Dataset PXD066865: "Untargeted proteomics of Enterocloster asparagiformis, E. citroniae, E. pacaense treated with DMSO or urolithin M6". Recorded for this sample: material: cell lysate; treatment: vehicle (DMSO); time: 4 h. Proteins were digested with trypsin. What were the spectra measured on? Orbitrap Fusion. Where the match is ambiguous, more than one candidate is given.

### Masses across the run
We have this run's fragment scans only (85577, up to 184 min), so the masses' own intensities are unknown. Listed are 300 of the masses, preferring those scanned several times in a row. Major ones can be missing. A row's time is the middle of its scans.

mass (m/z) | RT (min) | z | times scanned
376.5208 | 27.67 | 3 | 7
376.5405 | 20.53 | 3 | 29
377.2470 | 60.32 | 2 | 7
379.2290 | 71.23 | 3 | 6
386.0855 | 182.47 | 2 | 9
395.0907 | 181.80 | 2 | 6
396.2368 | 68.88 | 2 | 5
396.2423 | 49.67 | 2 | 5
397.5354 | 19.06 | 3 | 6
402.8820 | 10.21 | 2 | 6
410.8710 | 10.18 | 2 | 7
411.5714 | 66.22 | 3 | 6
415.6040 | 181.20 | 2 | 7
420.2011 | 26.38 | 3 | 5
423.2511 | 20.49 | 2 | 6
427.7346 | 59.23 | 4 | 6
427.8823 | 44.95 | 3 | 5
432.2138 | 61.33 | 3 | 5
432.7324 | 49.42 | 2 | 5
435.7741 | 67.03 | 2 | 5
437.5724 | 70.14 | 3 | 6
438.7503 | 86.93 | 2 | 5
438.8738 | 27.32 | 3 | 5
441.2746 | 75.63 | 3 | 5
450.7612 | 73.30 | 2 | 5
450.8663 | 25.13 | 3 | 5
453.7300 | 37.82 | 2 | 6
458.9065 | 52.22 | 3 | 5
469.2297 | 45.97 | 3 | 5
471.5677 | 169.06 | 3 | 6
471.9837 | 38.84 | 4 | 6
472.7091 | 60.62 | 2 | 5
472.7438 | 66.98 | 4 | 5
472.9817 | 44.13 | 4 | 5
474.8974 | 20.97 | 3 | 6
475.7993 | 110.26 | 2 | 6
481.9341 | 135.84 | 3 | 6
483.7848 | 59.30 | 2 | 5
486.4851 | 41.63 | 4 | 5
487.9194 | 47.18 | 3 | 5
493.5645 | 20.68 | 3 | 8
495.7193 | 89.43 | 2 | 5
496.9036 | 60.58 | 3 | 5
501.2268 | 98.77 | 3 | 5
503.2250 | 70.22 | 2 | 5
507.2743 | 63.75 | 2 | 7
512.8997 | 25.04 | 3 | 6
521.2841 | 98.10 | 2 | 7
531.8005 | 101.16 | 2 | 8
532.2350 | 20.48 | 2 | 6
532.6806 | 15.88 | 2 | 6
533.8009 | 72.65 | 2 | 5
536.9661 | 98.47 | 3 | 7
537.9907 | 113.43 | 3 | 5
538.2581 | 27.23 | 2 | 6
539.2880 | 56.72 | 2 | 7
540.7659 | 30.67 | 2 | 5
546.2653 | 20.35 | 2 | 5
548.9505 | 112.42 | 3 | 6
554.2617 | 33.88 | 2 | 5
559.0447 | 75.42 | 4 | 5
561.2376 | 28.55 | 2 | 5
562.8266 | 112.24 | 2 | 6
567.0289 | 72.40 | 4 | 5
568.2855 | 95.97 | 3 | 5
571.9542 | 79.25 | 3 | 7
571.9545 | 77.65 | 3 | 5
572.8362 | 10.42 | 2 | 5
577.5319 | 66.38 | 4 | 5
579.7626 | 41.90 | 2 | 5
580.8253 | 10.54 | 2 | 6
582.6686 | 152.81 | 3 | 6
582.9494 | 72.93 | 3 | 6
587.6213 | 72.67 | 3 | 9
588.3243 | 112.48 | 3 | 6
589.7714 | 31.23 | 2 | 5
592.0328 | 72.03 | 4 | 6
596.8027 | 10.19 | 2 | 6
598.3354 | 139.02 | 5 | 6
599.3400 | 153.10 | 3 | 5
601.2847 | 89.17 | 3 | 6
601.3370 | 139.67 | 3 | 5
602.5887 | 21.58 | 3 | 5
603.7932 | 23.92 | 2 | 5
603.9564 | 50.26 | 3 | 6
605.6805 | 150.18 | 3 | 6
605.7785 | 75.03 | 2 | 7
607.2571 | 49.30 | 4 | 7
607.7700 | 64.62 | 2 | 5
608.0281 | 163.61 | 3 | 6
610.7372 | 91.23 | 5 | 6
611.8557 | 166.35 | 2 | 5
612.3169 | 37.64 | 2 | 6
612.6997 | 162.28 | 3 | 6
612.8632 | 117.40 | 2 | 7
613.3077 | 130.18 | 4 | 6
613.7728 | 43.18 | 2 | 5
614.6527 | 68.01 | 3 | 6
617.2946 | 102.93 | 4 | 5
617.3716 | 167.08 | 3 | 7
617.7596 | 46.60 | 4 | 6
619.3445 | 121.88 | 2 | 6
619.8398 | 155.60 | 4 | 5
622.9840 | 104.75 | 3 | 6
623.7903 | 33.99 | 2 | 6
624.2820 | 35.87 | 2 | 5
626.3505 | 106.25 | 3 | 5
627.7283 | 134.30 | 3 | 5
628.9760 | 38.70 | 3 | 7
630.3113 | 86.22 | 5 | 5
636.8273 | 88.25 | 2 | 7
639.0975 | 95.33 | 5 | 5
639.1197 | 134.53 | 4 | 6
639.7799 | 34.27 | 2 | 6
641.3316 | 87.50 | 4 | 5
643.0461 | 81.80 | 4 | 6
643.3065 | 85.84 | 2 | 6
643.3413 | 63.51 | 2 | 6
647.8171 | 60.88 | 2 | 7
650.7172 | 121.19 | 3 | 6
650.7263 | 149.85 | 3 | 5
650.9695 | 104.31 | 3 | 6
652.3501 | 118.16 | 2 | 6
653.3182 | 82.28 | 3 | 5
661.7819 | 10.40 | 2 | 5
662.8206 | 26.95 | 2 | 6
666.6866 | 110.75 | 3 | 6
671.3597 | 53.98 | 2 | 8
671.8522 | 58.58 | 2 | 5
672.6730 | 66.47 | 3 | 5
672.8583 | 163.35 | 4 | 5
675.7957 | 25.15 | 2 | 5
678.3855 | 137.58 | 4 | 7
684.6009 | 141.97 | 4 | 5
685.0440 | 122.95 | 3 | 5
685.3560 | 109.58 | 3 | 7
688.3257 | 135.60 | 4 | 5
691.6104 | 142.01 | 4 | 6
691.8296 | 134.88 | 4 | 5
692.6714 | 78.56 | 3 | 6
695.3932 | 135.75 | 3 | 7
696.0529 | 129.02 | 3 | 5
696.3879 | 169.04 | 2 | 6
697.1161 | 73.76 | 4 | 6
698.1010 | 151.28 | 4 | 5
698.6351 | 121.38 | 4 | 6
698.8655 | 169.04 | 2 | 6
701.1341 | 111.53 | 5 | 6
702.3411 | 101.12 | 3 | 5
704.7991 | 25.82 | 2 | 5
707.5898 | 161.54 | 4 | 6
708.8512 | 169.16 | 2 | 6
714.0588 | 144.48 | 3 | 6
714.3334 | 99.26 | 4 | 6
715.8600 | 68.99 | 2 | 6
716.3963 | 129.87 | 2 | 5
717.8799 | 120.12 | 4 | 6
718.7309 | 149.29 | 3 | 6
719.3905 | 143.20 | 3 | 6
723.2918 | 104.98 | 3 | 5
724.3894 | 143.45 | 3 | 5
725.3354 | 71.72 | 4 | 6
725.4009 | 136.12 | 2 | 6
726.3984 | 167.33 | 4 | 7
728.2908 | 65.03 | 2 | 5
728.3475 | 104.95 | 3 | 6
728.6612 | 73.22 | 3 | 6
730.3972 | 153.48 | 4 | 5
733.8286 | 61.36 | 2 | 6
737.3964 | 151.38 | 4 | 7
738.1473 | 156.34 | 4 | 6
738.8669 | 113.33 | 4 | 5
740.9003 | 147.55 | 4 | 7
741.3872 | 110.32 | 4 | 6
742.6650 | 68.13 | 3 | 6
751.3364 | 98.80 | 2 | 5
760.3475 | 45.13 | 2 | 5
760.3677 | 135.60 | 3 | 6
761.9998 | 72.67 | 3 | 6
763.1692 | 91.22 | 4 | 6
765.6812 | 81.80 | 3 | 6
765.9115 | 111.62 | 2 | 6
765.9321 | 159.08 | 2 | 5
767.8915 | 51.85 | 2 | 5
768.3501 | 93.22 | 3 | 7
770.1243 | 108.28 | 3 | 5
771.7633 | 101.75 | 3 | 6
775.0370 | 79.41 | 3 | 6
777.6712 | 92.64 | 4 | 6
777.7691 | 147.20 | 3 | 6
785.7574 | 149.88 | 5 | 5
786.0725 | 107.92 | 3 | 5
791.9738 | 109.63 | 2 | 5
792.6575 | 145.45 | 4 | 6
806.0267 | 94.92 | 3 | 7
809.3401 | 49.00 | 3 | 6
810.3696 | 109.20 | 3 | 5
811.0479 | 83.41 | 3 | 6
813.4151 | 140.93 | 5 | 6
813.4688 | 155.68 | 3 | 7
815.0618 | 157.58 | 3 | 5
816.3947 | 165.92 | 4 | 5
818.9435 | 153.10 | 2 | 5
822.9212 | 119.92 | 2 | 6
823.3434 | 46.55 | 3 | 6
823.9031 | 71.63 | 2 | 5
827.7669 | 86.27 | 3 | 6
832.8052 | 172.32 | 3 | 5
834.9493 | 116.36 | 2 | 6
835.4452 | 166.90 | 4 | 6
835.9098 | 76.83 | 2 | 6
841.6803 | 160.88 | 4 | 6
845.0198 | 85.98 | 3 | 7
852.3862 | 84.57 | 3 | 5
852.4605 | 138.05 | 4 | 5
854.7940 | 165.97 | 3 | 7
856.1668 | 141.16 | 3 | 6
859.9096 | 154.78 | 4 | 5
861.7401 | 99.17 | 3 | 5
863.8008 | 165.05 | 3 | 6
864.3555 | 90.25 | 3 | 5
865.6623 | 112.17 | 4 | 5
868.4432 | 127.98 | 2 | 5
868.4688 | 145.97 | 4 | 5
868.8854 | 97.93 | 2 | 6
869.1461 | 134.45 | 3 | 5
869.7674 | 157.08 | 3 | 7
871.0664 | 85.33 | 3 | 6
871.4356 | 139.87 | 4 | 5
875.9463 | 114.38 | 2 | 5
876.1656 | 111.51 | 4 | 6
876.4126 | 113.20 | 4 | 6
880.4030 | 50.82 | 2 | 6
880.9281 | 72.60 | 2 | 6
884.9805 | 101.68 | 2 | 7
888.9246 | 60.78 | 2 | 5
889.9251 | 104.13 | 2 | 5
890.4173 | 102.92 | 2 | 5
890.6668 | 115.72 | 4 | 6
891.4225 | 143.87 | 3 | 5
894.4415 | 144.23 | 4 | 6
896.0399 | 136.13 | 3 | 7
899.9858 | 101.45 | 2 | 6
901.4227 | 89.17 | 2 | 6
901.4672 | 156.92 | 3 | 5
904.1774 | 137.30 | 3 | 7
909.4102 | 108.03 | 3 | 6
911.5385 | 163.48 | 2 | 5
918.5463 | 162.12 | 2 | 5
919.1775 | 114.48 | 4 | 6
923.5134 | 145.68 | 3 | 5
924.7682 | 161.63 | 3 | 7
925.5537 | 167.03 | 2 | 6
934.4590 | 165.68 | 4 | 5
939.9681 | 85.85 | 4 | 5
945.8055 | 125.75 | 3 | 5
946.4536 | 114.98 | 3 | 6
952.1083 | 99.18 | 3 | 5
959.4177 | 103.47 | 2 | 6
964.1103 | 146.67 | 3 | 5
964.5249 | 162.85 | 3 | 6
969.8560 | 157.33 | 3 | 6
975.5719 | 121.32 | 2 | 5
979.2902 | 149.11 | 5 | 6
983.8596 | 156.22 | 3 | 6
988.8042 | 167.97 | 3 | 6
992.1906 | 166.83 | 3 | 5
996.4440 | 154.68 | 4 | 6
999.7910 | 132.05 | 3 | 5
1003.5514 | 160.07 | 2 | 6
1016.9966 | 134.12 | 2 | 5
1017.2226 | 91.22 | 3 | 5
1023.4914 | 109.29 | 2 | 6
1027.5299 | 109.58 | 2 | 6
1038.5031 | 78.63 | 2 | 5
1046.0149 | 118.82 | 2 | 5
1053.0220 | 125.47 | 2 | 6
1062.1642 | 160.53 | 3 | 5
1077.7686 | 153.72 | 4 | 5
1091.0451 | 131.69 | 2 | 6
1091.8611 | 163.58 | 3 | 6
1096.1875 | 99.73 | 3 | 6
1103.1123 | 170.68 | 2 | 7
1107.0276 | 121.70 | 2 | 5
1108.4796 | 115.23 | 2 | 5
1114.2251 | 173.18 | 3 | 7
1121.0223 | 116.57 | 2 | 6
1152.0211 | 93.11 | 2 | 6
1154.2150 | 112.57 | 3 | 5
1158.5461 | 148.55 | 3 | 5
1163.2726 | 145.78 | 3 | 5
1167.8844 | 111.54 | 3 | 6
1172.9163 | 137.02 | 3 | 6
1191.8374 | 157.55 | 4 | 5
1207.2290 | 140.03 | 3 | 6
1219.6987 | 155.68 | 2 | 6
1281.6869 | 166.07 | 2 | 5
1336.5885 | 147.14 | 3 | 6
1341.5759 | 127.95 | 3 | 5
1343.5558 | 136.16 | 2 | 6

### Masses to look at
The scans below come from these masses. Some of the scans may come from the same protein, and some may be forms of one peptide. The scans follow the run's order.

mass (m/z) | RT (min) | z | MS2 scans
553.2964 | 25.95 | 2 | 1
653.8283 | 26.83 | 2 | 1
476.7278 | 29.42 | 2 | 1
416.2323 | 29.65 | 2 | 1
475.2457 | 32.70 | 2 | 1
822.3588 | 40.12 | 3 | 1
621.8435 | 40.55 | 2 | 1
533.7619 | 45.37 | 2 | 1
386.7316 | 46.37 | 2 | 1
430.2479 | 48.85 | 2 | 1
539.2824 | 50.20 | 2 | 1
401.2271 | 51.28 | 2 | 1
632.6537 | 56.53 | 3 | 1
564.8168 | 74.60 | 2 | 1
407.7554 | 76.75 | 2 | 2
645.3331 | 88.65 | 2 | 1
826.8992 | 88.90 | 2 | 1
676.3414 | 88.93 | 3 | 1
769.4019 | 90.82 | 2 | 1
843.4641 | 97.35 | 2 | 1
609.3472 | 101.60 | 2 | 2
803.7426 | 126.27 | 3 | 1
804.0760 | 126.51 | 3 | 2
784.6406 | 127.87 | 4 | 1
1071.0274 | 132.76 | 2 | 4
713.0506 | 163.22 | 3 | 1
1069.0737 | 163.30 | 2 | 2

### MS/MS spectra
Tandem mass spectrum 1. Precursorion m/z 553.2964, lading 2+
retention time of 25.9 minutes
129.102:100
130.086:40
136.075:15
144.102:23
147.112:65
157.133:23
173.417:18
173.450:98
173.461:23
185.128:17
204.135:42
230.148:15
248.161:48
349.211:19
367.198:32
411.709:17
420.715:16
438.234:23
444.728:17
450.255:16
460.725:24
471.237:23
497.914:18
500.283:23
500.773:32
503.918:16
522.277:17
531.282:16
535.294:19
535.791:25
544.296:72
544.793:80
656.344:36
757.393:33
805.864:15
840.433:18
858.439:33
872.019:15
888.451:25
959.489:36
Candidates:
- RGEEIATTTK (80%)
From: Ribosomal RNA small subunit methyltransferase H (rsmH, C0CYF0, [Clostridium] asparagiforme), if the peptide is right
Fragment assignments: y1-H2O at 129.102, y1-NH3 at 130.086, y1 at 147.112, internal IA-CO at 157.133, internal IA at 185.128, y2-H2O at 230.148, y2 at 248.161, y3 at 349.211, b8-H2O^2 at 420.715, y8-NH3^2 at 438.234, y4 at 450.255, b9-H2O^2 at 471.237, prec-H2O^2 at 544.296, prec-NH3^2 at 544.793, b6 at 656.344, b7 at 757.393, b8-H2O at 840.433, b8 at 858.439, b9 at 959.489

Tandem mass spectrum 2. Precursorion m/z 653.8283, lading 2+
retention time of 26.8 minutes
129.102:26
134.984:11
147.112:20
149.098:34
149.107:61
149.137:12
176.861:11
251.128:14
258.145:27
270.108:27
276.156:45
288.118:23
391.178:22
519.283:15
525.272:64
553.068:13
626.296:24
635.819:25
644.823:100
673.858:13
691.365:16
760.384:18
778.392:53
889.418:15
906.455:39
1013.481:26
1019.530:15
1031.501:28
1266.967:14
Candidates:
- EGTLQSTAKDEK (99%)
From: Tex-like protein N-terminal domain protein (CLOSTASPAR_00923, C0CVC0, [Clostridium] asparagiforme)
Fragment assignments: y1-H2O at 129.102, y1 at 147.112, y2-H2O at 258.145, b3-H2O at 270.108, y2 at 276.156, b3 at 288.118, y3 at 391.178, y4 at 519.283, prec-H2O^2 at 644.823, y6 at 691.365, y7-H2O at 760.384, y7 at 778.392, y8-NH3 at 889.418, y8 at 906.455, b10-H2O at 1013.481, y9 at 1019.530, b10 at 1031.501

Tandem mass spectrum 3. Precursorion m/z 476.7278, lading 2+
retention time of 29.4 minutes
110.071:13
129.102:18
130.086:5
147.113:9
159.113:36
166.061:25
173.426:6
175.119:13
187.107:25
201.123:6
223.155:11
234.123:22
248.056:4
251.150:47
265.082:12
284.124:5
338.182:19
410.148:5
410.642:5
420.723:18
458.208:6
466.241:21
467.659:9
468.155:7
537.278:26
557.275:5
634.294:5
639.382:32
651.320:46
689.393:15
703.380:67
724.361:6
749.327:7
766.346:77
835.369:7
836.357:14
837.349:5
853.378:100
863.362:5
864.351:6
Candidates:
- VSDNAQYR (99%)
From: Tex-like protein N-terminal domain protein (CLOSTASPAR_00923, C0CVC0, [Clostridium] asparagiforme)
Fragment assignments: a2 at 159.113, y1 at 175.119, b2 at 187.107, b3-H2O at 284.124, y2 at 338.182, y3 at 466.241, y4 at 537.278, y5-NH3 at 634.294, y5 at 651.320, y6-NH3 at 749.327, y6 at 766.346, y7-H2O at 835.369, y7-NH3 at 836.357, y7 at 853.378

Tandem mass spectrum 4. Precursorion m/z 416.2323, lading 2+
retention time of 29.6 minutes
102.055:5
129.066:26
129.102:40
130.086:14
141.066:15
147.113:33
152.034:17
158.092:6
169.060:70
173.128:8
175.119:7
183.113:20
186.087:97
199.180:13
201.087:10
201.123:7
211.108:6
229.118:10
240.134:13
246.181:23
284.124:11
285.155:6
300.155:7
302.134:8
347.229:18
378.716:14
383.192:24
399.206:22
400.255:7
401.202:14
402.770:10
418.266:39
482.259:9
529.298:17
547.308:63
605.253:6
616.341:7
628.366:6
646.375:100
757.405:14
Candidates:
- GQVEATVK (99%)
From: Tex-like protein N-terminal domain protein (CLOSTASPAR_00923, C0CVC0, [Clostridium] asparagiforme)
Fragment assignments: imm(E) at 102.055, y1-H2O at 129.102, y1-NH3 at 130.086, y1 at 147.113, a2 at 158.092, b2-NH3 at 169.060, b2 at 186.087, internal EA at 201.087, y4-NH3^2 at 201.123, internal VE-H2O at 211.108, internal VE at 229.118, y2 at 246.181, internal EAT-H2O at 284.124, b3 at 285.155, internal VEA at 300.155, internal EAT at 302.134, y3 at 347.229, y7-H2O^2 at 378.716, y4-H2O at 400.255, internal VEAT at 401.202, y4 at 418.266, y5-H2O at 529.298, y5 at 547.308, y6-H2O at 628.366, y6 at 646.375, y7-NH3 at 757.405

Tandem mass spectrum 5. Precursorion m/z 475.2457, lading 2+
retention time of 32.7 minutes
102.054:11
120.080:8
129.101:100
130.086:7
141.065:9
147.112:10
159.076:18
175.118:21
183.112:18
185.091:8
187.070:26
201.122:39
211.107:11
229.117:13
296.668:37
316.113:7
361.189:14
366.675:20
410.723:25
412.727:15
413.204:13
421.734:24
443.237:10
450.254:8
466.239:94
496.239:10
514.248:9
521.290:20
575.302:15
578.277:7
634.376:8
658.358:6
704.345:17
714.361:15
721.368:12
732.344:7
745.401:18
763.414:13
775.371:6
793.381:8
Candidates:
- GEEIATTTK (95%)
From: Ribosomal RNA small subunit methyltransferase H (rsmH, C0CYF0, [Clostridium] asparagiforme)
Fragment assignments: imm(E) at 102.054, y1-H2O at 129.101, y1-NH3 at 130.086, y1 at 147.112, a2 at 159.076, b2 at 187.070, b3 at 316.113, y4 at 450.254, prec-H2O^2 at 466.239, y5 at 521.290, y6 at 634.376, y7-H2O at 745.401, y7 at 763.414

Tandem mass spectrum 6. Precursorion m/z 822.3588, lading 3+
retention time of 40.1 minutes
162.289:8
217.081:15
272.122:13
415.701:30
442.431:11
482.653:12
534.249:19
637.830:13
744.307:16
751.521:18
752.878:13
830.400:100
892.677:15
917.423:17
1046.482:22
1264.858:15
Candidates:
- AEAAGEKESAESEESEPAQTEER via the M+1 peak (60%)
From: SHOCT domain-containing protein (CLOSTASPAR_04825, C0D6C8, [Clostridium] asparagiforme), if the peptide is right
Fragment assignments: internal ES at 217.081, b3 at 272.122, y7^2 at 415.701, y4 at 534.249, b15-H2O^2 at 744.307, y7 at 830.400, y9 at 1046.482

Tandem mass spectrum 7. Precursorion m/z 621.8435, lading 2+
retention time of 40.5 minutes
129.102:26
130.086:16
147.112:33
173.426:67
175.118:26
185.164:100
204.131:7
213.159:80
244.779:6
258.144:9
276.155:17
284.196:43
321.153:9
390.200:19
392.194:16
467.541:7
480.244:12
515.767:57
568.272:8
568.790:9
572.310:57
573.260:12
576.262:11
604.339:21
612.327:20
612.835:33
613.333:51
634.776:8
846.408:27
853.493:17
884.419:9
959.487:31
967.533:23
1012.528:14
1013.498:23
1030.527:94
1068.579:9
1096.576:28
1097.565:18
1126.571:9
Candidates:
- VLALNRGENEK (99%)
From: Tex-like protein N-terminal domain protein (CLOSTASPAR_00923, C0CVC0, [Clostridium] asparagiforme)
Fragment assignments: y1-H2O at 129.102, y1-NH3 at 130.086, y1 at 147.112, a2 at 185.164, b2 at 213.159, y2-H2O at 258.144, y2 at 276.155, b3 at 284.196, y3 at 390.200, y8^2 at 480.244, y9^2 at 515.767, y10^2 at 572.310, y5 at 576.262, prec-H2O^2 at 612.835, prec-NH3^2 at 613.333, y7 at 846.408, b8 at 853.493, y8 at 959.487, b9 at 967.533, y9-H2O at 1012.528, y9-NH3 at 1013.498, y9 at 1030.527, a10 at 1068.579, b10 at 1096.576, y10-NH3 at 1126.571

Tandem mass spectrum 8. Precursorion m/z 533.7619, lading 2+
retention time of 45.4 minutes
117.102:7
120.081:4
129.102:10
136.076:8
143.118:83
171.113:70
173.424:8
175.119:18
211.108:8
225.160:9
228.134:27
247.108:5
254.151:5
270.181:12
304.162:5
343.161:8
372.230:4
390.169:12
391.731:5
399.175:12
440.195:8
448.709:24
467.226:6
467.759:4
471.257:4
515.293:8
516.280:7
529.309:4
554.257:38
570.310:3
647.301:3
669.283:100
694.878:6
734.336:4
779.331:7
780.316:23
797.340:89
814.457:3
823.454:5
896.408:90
Candidates:
- AVVQDSYER (99%)
From: Tex-like protein N-terminal domain protein (CLOSTASPAR_00923, C0CVC0, [Clostridium] asparagiforme)
Fragment assignments: imm(Y) at 136.076, a2 at 143.118, b2 at 171.113, y1 at 175.119, internal VQ at 228.134, b3 at 270.181, y2 at 304.162, internal VQD at 343.161, y6-H2O^2 at 390.169, y6^2 at 399.175, y7-NH3^2 at 440.195, y7^2 at 448.709, y3 at 467.226, y4 at 554.257, y5 at 669.283, y6-H2O at 779.331, y6-NH3 at 780.316, y6 at 797.340, y7 at 896.408

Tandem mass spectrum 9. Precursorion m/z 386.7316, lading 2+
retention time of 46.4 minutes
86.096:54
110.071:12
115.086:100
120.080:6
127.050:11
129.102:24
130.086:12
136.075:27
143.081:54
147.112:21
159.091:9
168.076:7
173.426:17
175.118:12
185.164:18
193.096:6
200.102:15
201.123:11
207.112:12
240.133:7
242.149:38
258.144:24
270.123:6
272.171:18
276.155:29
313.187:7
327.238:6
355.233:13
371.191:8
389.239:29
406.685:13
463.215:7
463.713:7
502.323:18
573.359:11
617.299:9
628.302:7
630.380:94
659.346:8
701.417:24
Candidates:
- AAGALLEK (99%)
From: Tex-like protein N-terminal domain protein (CLOSTASPAR_00923, C0CVC0, [Clostridium] asparagiforme)
Fragment assignments: imm(L/I) at 86.096, a2 at 115.086, y1-H2O at 129.102, y1-NH3 at 130.086, b2 at 143.081, y1 at 147.112, b3 at 200.102, internal GAL at 242.149, y2-H2O at 258.144, y2 at 276.155, internal AGAL at 313.187, internal GALL at 355.233, y3 at 389.239, y4 at 502.323, y5 at 573.359, y6 at 630.380, y7 at 701.417

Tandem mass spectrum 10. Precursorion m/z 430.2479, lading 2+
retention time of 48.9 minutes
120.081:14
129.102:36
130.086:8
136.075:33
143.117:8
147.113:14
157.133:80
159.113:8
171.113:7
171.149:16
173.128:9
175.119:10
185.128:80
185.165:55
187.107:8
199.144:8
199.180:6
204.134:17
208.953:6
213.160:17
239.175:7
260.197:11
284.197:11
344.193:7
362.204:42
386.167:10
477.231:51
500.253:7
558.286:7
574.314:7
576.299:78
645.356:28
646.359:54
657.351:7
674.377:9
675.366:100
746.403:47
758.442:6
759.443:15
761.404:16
Candidates:
- LAVVDGTGK (99%)
From: Tex-like protein N-terminal domain protein (CLOSTASPAR_00923, C0CVC0, [Clostridium] asparagiforme)
Fragment assignments: y1-H2O at 129.102, y1-NH3 at 130.086, internal AV-CO at 143.117, y1 at 147.113, a2 at 157.133, internal AV at 171.113, internal VV-CO at 171.149, b2 at 185.128, y2-NH3 at 187.107, internal VV at 199.144, y2 at 204.134, b3 at 284.197, y4-H2O at 344.193, y4 at 362.204, y5 at 477.231, y6-H2O at 558.286, y6 at 576.299, y7-H2O at 657.351, y7 at 675.366, y8 at 746.403

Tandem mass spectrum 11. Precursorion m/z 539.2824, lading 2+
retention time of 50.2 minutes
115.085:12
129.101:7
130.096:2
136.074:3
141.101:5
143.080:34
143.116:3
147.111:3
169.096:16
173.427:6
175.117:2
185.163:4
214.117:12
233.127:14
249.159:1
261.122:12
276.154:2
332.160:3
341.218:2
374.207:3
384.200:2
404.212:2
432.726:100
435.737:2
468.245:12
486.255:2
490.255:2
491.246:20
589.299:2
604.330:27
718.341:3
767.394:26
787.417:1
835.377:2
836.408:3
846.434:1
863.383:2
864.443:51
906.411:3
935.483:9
Candidates:
- AAAPYISQEK (99%)
From: Tex-like protein N-terminal domain protein (CLOSTASPAR_00923, C0CVC0, [Clostridium] asparagiforme)
Fragment assignments: a2 at 115.085, y1-H2O at 129.101, imm(Y) at 136.074, internal AP-CO at 141.101, b2 at 143.080, y1 at 147.111, internal AP at 169.096, b3 at 214.117, internal PY-CO at 233.127, internal PY at 261.122, y2 at 276.154, internal APY at 332.160, internal PYI at 374.207, y6^2 at 384.200, y3 at 404.212, y7^2 at 432.726, y8^2 at 468.245, y4 at 491.246, internal PYISQ at 589.299, y5 at 604.330, internal PYISQE at 718.341, y6 at 767.394, y7-H2O at 846.434, y7 at 864.443, y8 at 935.483

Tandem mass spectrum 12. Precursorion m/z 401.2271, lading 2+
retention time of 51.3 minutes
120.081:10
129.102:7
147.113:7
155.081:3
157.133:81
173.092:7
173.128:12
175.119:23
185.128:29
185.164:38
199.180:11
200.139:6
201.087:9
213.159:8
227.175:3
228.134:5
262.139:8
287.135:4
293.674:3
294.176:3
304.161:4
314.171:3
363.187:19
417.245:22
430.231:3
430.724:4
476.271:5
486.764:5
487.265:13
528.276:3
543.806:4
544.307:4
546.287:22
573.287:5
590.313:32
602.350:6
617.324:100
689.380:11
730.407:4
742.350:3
Candidates:
- ALAEIER (50%)
- AIAELER (50%)
From: SHOCT domain-containing protein (CLOSTASPAR_04825, C0D6C8, [Clostridium] asparagiforme)
Fragment assignments under the best match: a2 at 157.133, internal AE-CO at 173.092, y1 at 175.119, b2 at 185.128, internal AE at 201.087, y2-NH3 at 287.135, y2 at 304.161, internal LAE at 314.171, y3 at 417.245, y4-H2O at 528.276, y4 at 546.287, y5 at 617.324, y6 at 730.407

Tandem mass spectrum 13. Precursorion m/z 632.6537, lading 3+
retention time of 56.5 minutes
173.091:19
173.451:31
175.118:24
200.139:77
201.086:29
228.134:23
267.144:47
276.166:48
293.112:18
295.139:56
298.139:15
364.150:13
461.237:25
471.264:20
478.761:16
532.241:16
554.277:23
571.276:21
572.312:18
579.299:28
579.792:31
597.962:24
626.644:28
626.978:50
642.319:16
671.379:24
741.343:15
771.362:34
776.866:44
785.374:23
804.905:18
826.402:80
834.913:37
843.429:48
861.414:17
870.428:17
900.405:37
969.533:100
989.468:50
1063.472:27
Candidates:
- NIVAYREENGAFSNRR (80%)
From: Tex-like protein N-terminal domain protein (CLOSTASPAR_00923, C0CVC0, [Clostridium] asparagiforme), if the peptide is right
Fragment assignments: y1 at 175.118, a2 at 200.139, b2 at 228.134, y8^2 at 461.237, prec-H2O^3 at 626.644, prec-NH3^3 at 626.978, y12-NH3^2 at 741.343, y13-NH3^2 at 776.866, y13^2 at 785.374, y14-NH3^2 at 826.402, y14^2 at 834.913, b15^2 at 861.414

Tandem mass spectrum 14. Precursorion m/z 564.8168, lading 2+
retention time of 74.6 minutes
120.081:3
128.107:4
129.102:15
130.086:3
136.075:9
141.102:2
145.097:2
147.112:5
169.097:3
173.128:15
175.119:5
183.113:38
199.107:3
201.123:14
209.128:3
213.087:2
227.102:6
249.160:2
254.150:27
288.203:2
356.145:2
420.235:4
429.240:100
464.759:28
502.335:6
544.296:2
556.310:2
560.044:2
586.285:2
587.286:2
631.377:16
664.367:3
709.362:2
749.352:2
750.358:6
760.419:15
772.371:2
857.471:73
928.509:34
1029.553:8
Candidates:
- VTAPEETILR (99%)
From: Tex-like protein N-terminal domain protein (CLOSTASPAR_00923, C0CVC0, [Clostridium] asparagiforme)
Fragment assignments: internal AP-CO at 141.102, internal AP at 169.097, a2 at 173.128, y1 at 175.119, b2-H2O at 183.113, internal PE-CO at 199.107, b2 at 201.123, internal PE at 227.102, b3-H2O at 254.150, y2 at 288.203, internal PEE at 356.145, y7-H2O^2 at 420.235, y7^2 at 429.240, y8^2 at 464.759, y4 at 502.335, y5 at 631.377, y6 at 760.419, y7 at 857.471, y8 at 928.509, y9 at 1029.553

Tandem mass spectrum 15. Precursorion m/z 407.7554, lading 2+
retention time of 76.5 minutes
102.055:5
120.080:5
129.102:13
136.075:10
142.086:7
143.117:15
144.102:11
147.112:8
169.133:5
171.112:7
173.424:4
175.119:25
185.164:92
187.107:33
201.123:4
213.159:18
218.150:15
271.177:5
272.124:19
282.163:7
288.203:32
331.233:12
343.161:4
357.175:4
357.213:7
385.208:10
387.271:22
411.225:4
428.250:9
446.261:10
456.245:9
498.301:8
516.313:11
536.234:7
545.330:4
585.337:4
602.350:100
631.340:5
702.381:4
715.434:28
Candidates:
- VLGVDLAK (99%)
From: Tex-like protein N-terminal domain protein (CLOSTASPAR_00923, C0CVC0, [Clostridium] asparagiforme)
Fragment assignments: y1-H2O at 129.102, internal LG-CO at 143.117, y1 at 147.112, internal LG at 171.112, a2 at 185.164, y2-NH3 at 201.123, b2 at 213.159, y2 at 218.150, internal GVD at 272.124, y3 at 331.233, internal LGVD at 385.208, y4-H2O at 428.250, y4 at 446.261, y5 at 545.330, y6 at 602.350, y7 at 715.434

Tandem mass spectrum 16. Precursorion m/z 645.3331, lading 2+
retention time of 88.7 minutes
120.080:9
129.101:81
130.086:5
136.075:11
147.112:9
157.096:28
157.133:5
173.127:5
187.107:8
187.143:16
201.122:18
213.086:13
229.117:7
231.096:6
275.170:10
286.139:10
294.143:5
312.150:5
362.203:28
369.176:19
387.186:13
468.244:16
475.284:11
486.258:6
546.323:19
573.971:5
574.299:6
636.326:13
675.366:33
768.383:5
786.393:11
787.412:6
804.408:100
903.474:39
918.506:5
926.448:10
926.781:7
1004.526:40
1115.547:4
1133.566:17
Candidates:
- GVETVEEAISGAK (99%)
From: Tex-like protein N-terminal domain protein (CLOSTASPAR_00923, C0CVC0, [Clostridium] asparagiforme)
Fragment assignments: a2 at 129.101, y1-NH3 at 130.086, y1 at 147.112, b2 at 157.096, y2-NH3 at 201.122, internal ET-H2O at 213.086, internal VE at 229.117, internal ET at 231.096, y3 at 275.170, b3 at 286.139, y4 at 362.203, b4-H2O at 369.176, b4 at 387.186, b5-H2O at 468.244, y5 at 475.284, b5 at 486.258, y6 at 546.323, prec-H2O^2 at 636.326, y7 at 675.366, y8-H2O at 786.393, y8 at 804.408, y9 at 903.474, y10 at 1004.526, y11-H2O at 1115.547, y11 at 1133.566

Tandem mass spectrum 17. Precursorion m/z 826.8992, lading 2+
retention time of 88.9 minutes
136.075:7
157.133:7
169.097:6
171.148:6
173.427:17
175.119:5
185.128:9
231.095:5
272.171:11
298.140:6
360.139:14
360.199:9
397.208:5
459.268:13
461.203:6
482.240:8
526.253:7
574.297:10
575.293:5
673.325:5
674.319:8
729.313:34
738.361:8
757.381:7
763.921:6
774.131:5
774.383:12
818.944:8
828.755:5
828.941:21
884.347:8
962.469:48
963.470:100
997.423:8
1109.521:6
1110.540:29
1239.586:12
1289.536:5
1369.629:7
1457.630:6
Candidates:
- LATEEFPQYDVGQR (99%)
From: Tex-like protein N-terminal domain protein (CLOSTASPAR_00923, C0CVC0, [Clostridium] asparagiforme)
Fragment assignments: imm(Y) at 136.075, a2 at 157.133, y1 at 175.119, b2 at 185.128, internal TEE at 360.139, y3 at 360.199, b4-H2O at 397.208, y4 at 459.268, b5-H2O at 526.253, y5 at 574.297, b6-H2O at 673.325, y8 at 962.469

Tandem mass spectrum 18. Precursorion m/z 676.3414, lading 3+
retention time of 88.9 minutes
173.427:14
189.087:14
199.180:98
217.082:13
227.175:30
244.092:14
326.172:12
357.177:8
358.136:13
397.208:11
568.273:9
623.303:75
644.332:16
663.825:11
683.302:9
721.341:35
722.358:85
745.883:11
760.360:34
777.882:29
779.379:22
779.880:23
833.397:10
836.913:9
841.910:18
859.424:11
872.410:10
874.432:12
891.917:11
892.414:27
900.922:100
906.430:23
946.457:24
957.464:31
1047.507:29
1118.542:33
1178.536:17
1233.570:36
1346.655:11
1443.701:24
Candidates:
- ILGGENPLDATSVHPESYK (99%)
From: Tex-like protein N-terminal domain protein (CLOSTASPAR_00923, C0CVC0, [Clostridium] asparagiforme)
Fragment assignments: internal TS at 189.087, a2 at 199.180, internal ES at 217.082, b2 at 227.175, internal EN at 244.092, internal PLD at 326.172, internal LGGE at 357.177, internal GGEN at 358.136, y3 at 397.208, y5 at 623.303, y13^2 at 722.358, y6 at 760.360, y14^2 at 779.379, y14^2 M+1 at 779.880, y7 at 859.424, y16^2 at 872.410, y17-H2O^2 at 891.917, y17-NH3^2 at 892.414, y17^2 at 900.922, y8 at 946.457, y18^2 at 957.464, y9 at 1047.507, y10 at 1118.542, y11 at 1233.570, y12 at 1346.655, y13 at 1443.701

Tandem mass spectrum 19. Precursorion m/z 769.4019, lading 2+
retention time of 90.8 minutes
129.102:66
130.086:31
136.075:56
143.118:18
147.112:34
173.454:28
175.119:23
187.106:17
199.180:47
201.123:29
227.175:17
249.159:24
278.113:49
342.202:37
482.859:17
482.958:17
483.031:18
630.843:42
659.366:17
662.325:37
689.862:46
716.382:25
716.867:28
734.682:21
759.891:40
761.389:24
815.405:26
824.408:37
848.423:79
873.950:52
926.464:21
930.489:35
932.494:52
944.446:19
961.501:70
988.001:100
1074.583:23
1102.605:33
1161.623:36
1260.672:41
Candidates:
- YNVSLISVGNGTASR (99%)
From: Tex-like protein N-terminal domain protein (CLOSTASPAR_00923, C0CVC0, [Clostridium] asparagiforme)
Fragment assignments: imm(Y) at 136.075, y1 at 175.119, b2 at 278.113, y13^2 at 630.843, y7 at 662.325, y8 at 761.389, y9 at 848.423, y10 at 961.501, y11 at 1074.583, y12 at 1161.623, y13 at 1260.672

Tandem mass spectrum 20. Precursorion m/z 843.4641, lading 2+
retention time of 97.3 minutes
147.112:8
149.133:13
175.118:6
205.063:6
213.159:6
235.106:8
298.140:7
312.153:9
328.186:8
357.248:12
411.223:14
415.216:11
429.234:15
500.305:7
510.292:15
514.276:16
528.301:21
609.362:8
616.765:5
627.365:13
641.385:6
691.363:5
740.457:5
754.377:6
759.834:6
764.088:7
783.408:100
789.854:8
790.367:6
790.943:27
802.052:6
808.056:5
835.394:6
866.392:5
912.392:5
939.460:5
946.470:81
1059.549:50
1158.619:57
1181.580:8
Candidates:
- VLDTVVIYPTAPQNR (99%)
From: Tex-like protein N-terminal domain protein (CLOSTASPAR_00923, C0CVC0, [Clostridium] asparagiforme)
Fragment assignments: y1 at 175.118, b2 at 213.159, b3 at 328.186, b4-H2O at 411.223, internal DTVV at 415.216, b4 at 429.234, a5 at 500.305, b5-H2O at 510.292, y4 at 514.276, b5 at 528.301, b6-H2O at 609.362, b6 at 627.365, b7 at 740.457, y7 at 783.408, y8 at 946.470, y9 at 1059.549, y10 at 1158.619

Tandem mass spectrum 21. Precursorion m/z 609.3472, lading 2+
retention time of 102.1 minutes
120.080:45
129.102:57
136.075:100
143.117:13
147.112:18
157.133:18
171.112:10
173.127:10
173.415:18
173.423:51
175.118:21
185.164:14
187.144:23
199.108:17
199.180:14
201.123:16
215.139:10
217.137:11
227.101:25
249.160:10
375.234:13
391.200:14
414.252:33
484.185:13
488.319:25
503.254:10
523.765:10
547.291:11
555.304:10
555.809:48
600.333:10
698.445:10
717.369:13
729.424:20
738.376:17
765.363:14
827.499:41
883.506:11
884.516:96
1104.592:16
Candidates:
- LGYGPEILTVR (99%)
From: Ribosomal RNA small subunit methyltransferase H (rsmH, C0CYF0, [Clostridium] asparagiforme)
Fragment assignments: imm(Y) at 136.075, a2 at 143.117, b2 at 171.112, internal TV-CO at 173.127, y1 at 175.118, internal LT-CO at 187.144, internal PE-CO at 199.108, internal TV at 201.123, internal LT at 215.139, internal PE at 227.101, y3 at 375.234, b4 at 391.200, y7^2 at 414.252, y4 at 488.319, prec-H2O^2 at 600.333, y7 at 827.499, y8 at 884.516, y10 at 1104.592

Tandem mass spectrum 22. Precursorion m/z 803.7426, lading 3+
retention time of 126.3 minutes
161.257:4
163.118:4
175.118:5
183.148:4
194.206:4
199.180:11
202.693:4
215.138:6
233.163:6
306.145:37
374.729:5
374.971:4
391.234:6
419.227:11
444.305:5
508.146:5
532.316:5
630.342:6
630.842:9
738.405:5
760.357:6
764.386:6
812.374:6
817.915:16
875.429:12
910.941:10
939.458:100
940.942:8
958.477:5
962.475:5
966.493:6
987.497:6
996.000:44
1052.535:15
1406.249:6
Candidates:
- TGFILGADC[+58.0055]TLPTEIPYDRIR (90%)
From: Uroporphyrinogen decarboxylase (ABID13_002494, A0ABV2FXU1, Enterocloster citroniae)
Fragment assignments: y1 at 175.118, internal TL at 215.138, b3 at 306.145, a4 at 391.234, b4 at 419.227, y3 at 444.305, b5 at 532.316, y10^2 at 630.342, y10^2 M+1 at 630.842, y13^2 at 817.915, y14^2 at 875.429, y15^2 at 910.941, y16^2 at 939.458, y17-NH3^2 at 987.497, y17^2 at 996.000, y18^2 at 1052.535

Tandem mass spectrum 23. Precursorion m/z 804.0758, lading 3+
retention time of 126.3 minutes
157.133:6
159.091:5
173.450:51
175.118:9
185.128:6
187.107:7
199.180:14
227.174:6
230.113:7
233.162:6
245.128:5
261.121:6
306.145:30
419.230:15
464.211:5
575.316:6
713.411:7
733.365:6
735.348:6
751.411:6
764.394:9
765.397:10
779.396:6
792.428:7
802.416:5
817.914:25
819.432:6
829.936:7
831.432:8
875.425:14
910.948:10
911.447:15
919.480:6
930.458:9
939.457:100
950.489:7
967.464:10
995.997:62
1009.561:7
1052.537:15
Candidates:
- TGFILGADC[+58.0055]TLPTEIPYDRIR via the M+1 peak (90%)
From: Uroporphyrinogen decarboxylase (ABID13_002494, A0ABV2FXU1, Enterocloster citroniae)
Fragment assignments: y1 at 175.118, internal IL-CO at 199.180, internal IL at 227.174, internal PY at 261.121, b3 at 306.145, b4 at 419.230, y6-NH3 at 802.416, y13^2 at 817.914, y14^2 at 875.425, y15^2 at 910.948, y15^2 M+1 at 911.447, y16-H2O^2 at 930.458, y16^2 at 939.457, y17^2 at 995.997, y18^2 at 1052.537

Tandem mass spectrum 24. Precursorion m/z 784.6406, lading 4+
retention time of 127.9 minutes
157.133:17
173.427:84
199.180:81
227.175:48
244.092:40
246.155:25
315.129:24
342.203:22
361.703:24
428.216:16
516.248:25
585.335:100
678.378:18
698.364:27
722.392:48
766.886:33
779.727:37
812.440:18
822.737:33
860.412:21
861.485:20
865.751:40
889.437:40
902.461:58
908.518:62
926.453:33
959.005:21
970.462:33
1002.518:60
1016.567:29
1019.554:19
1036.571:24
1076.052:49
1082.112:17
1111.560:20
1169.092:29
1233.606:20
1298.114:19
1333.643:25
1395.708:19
Candidates:
- ILDQAEEDAFSLGTLHGIC[+58.0055]ASAIHPIEAR (90%)
From: Uroporphyrinogen decarboxylase (ABID13_002494, A0ABV2FXU1, Enterocloster citroniae)
Fragment assignments: a2 at 199.180, b2 at 227.175, internal DQ at 244.092, y2 at 246.155, internal DQA at 315.129, b3 at 342.203, y6^2 at 361.703, internal LDQA at 428.216, y5 at 585.335, y13^2 at 698.364, y6 at 722.392, y14^2 at 766.886, y22^3 at 779.727, y23^3 at 822.737, y24^3 at 865.751, y25^3 at 889.437, y17^2 at 902.461, y18^2 at 959.005, y27^3 at 970.462, y19^2 at 1002.518, y20^2 at 1076.052, y21^2 at 1111.560, y22^2 at 1169.092, y23^2 at 1233.606, y24^2 at 1298.114, y25^2 at 1333.643, y13 at 1395.708

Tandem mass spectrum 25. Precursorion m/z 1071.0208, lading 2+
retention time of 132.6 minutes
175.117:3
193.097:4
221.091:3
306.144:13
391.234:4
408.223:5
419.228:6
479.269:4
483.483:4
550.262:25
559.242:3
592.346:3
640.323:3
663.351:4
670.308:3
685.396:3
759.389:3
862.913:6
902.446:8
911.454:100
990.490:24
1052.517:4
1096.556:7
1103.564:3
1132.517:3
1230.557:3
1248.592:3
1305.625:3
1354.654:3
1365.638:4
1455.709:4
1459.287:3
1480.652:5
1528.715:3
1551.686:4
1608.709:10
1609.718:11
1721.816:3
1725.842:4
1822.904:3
Candidates:
- TGFILGADC[+58.0055]TLPTEIPYDR via the M+1 peak (90%)
From: Uroporphyrinogen decarboxylase (ABID13_002494, A0ABV2FXU1, Enterocloster citroniae)
Fragment assignments: y1 at 175.117, b3 at 306.144, a4 at 391.234, b4 at 419.228, y4 at 550.262, y5 at 663.351, y8 at 990.490, y9 at 1103.564, b11-H2O at 1132.517, y11 at 1365.638, y12 at 1480.652, y13 at 1551.686, y14 at 1608.709, y14 M+1 at 1609.718, y15 at 1721.816

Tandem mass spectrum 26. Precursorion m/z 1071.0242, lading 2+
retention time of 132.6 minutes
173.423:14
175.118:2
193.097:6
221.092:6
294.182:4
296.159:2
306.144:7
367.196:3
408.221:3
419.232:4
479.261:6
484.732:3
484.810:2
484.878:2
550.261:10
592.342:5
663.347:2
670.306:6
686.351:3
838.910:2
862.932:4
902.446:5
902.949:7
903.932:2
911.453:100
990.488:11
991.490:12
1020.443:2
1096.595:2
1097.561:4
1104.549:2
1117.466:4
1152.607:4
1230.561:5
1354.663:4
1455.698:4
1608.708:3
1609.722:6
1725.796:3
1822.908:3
Candidates:
- GYVPPTATSDGFNEIIANFK (90%)
From: ABC transporter, solute-binding protein (CLOSTASPAR_06594, C0DBD9, [Clostridium] asparagiforme)
Fragment assignments: a2 at 193.097, b2 at 221.092, y2 at 294.182, internal PPT at 296.159, internal PPTA at 367.196, y3 at 408.221, y4 at 479.261, y5 at 592.342, b7 at 686.351, y16^2 at 862.932, y17-H2O^2 at 902.446, y17-NH3^2 at 902.949, y17^2 at 911.453, y10 at 1152.607, y12 at 1354.663, y13 at 1455.698

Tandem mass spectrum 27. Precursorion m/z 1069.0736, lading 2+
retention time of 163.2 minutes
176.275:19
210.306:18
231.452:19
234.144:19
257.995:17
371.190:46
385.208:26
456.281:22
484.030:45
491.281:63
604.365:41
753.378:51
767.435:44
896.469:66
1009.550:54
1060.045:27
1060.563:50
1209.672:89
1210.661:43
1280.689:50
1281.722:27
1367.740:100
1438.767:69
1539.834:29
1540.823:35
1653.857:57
Candidates:
- VGVDLNTASASLLEYISGISK (99%)
From: Tex-like protein N-terminal domain protein (CLOSTASPAR_00923, C0CVC0, [Clostridium] asparagiforme)
Fragment assignments: y2 at 234.144, b4 at 371.190, internal GVDL at 385.208, y5 at 491.281, y6 at 604.365, b8-NH3 at 753.378, y7 at 767.435, y8 at 896.469, y9 at 1009.550, prec-NH3^2 at 1060.563, y11 at 1209.672, y12 at 1280.689, y13 at 1367.740, y14 at 1438.767, y15 at 1539.834, y16 at 1653.857

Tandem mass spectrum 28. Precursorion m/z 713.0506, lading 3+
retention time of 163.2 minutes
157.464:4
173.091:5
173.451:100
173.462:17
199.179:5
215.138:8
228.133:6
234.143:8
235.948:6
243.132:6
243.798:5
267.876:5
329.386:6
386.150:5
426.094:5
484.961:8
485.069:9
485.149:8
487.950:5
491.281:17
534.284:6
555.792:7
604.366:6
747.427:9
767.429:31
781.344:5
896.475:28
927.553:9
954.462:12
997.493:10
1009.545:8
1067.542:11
Same neutral mass as scan 27, in a different charge state and at about the same time. Shared peaks include scan 27's y2, y5, y6, y7, y8 and y9.
Candidates:
- VGVDLNTASASLLEYISGISK (90%)
From: Tex-like protein N-terminal domain protein (CLOSTASPAR_00923, C0CVC0, [Clostridium] asparagiforme)
Fragment assignments: y2 at 234.143, y5 at 491.281, y6 at 604.366, y7 at 767.429, y8 at 896.475, b11-H2O at 997.493, y9 at 1009.545

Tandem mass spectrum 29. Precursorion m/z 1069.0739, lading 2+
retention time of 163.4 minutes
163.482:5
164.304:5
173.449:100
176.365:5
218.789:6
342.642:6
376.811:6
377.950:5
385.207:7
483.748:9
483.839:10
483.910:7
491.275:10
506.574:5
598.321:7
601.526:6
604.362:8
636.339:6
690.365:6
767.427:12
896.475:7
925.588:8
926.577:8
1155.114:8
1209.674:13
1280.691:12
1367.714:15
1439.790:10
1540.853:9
The same precursor as scan 27 and at about the same time. The peaks in common include that scan's y5, y6, y7, y8, y11 and y12.
Candidates:
- VGVDLNTASASLLEYISGISK (90%)
From: Tex-like protein N-terminal domain protein (CLOSTASPAR_00923, C0CVC0, [Clostridium] asparagiforme)
Fragment assignments: internal GVDL at 385.207, y5 at 491.275, b6 at 598.321, y6 at 604.362, y7 at 767.427, y8 at 896.475, y11 at 1209.674, y12 at 1280.691

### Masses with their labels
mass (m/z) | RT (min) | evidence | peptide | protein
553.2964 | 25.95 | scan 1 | RGEEIATTTK (uncertain) | rsmH, if the peptide is right
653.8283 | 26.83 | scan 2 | EGTLQSTAKDEK | Tex-like protein N-terminal domain protein (C0CVC0)
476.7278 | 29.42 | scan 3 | VSDNAQYR | Tex-like protein N-terminal domain protein (C0CVC0)
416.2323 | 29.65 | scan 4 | GQVEATVK | Tex-like protein N-terminal domain protein (C0CVC0)
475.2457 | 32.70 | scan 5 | GEEIATTTK | rsmH
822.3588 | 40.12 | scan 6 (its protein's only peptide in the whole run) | AEAAGEKESAESEESEPAQTEER via the M+1 peak (uncertain) | SHOCT domain-containing protein (C0D6C8), if the peptide is right (rests on one peptide)
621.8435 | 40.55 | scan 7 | VLALNRGENEK | Tex-like protein N-terminal domain protein (C0CVC0)
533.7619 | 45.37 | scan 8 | AVVQDSYER | Tex-like protein N-terminal domain protein (C0CVC0)
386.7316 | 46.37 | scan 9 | AAGALLEK | Tex-like protein N-terminal domain protein (C0CVC0)
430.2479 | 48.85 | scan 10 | LAVVDGTGK | Tex-like protein N-terminal domain protein (C0CVC0)
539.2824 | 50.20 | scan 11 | AAAPYISQEK | Tex-like protein N-terminal domain protein (C0CVC0)
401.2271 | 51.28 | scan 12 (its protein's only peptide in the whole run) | ALAEIER (I or L uncertain) | SHOCT domain-containing protein (C0D6C8) (rests on one peptide)
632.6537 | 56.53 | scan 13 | NIVAYREENGAFSNRR (uncertain) | Tex-like protein N-terminal domain protein (C0CVC0), if the peptide is right
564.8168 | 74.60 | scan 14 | VTAPEETILR | Tex-like protein N-terminal domain protein (C0CVC0)
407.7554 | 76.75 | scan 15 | VLGVDLAK | Tex-like protein N-terminal domain protein (C0CVC0)
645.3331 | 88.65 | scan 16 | GVETVEEAISGAK | Tex-like protein N-terminal domain protein (C0CVC0)
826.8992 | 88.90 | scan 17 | LATEEFPQYDVGQR | Tex-like protein N-terminal domain protein (C0CVC0)
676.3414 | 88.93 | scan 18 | ILGGENPLDATSVHPESYK | Tex-like protein N-terminal domain protein (C0CVC0)
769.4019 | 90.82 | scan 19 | YNVSLISVGNGTASR | Tex-like protein N-terminal domain protein (C0CVC0)
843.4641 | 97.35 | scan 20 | VLDTVVIYPTAPQNR | Tex-like protein N-terminal domain protein (C0CVC0)
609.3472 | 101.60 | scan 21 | LGYGPEILTVR | rsmH
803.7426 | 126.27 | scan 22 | TGFILGADC[+58.0055]TLPTEIPYDRIR | Uroporphyrinogen decarboxylase (A0ABV2FXU1)
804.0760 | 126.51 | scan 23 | TGFILGADC[+58.0055]TLPTEIPYDRIR via the M+1 peak | Uroporphyrinogen decarboxylase (A0ABV2FXU1)
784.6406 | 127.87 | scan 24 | ILDQAEEDAFSLGTLHGIC[+58.0055]ASAIHPIEAR | Uroporphyrinogen decarboxylase (A0ABV2FXU1)
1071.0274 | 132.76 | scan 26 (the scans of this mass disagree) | GYVPPTATSDGFNEIIANFK | ABC transporter, solute-binding protein (C0DBD9)
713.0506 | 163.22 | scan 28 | VGVDLNTASASLLEYISGISK | Tex-like protein N-terminal domain protein (C0CVC0)
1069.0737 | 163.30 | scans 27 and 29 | VGVDLNTASASLLEYISGISK | Tex-like protein N-terminal domain protein (C0CVC0)

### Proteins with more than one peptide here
- Scans 2, 3, 4, 7, 8, 9, 10, 11, 14, 15, 16, 17, 18, 19, 20, 27, 28 and 29: 16 peptides of Tex-like protein N-terminal domain protein (CLOSTASPAR_00923, C0CVC0, [Clostridium] asparagiforme). These scans cover residues 16-23, 139-161, 168-175, 185-196, 219-229, 235-244, 264-272, 329-352, 367-381, 416-429, 482-502, 544-570 and 697-704 of its 715 residues. Scan 13 may belong here too.
- Scans 5 and 21: 2 peptides of Ribosomal RNA small subunit methyltransferase H (rsmH, C0CYF0, [Clostridium] asparagiforme). These scans cover residues 116-126 and 223-231 of its 350 residues. Scan 1 may belong here too.
- Scans 22, 23, 24 and 25: 3 peptides of Uroporphyrinogen decarboxylase (ABID13_002494, A0ABV2FXU1, Enterocloster citroniae). These scans cover residues 96-124 and 290-310 of its 318 residues.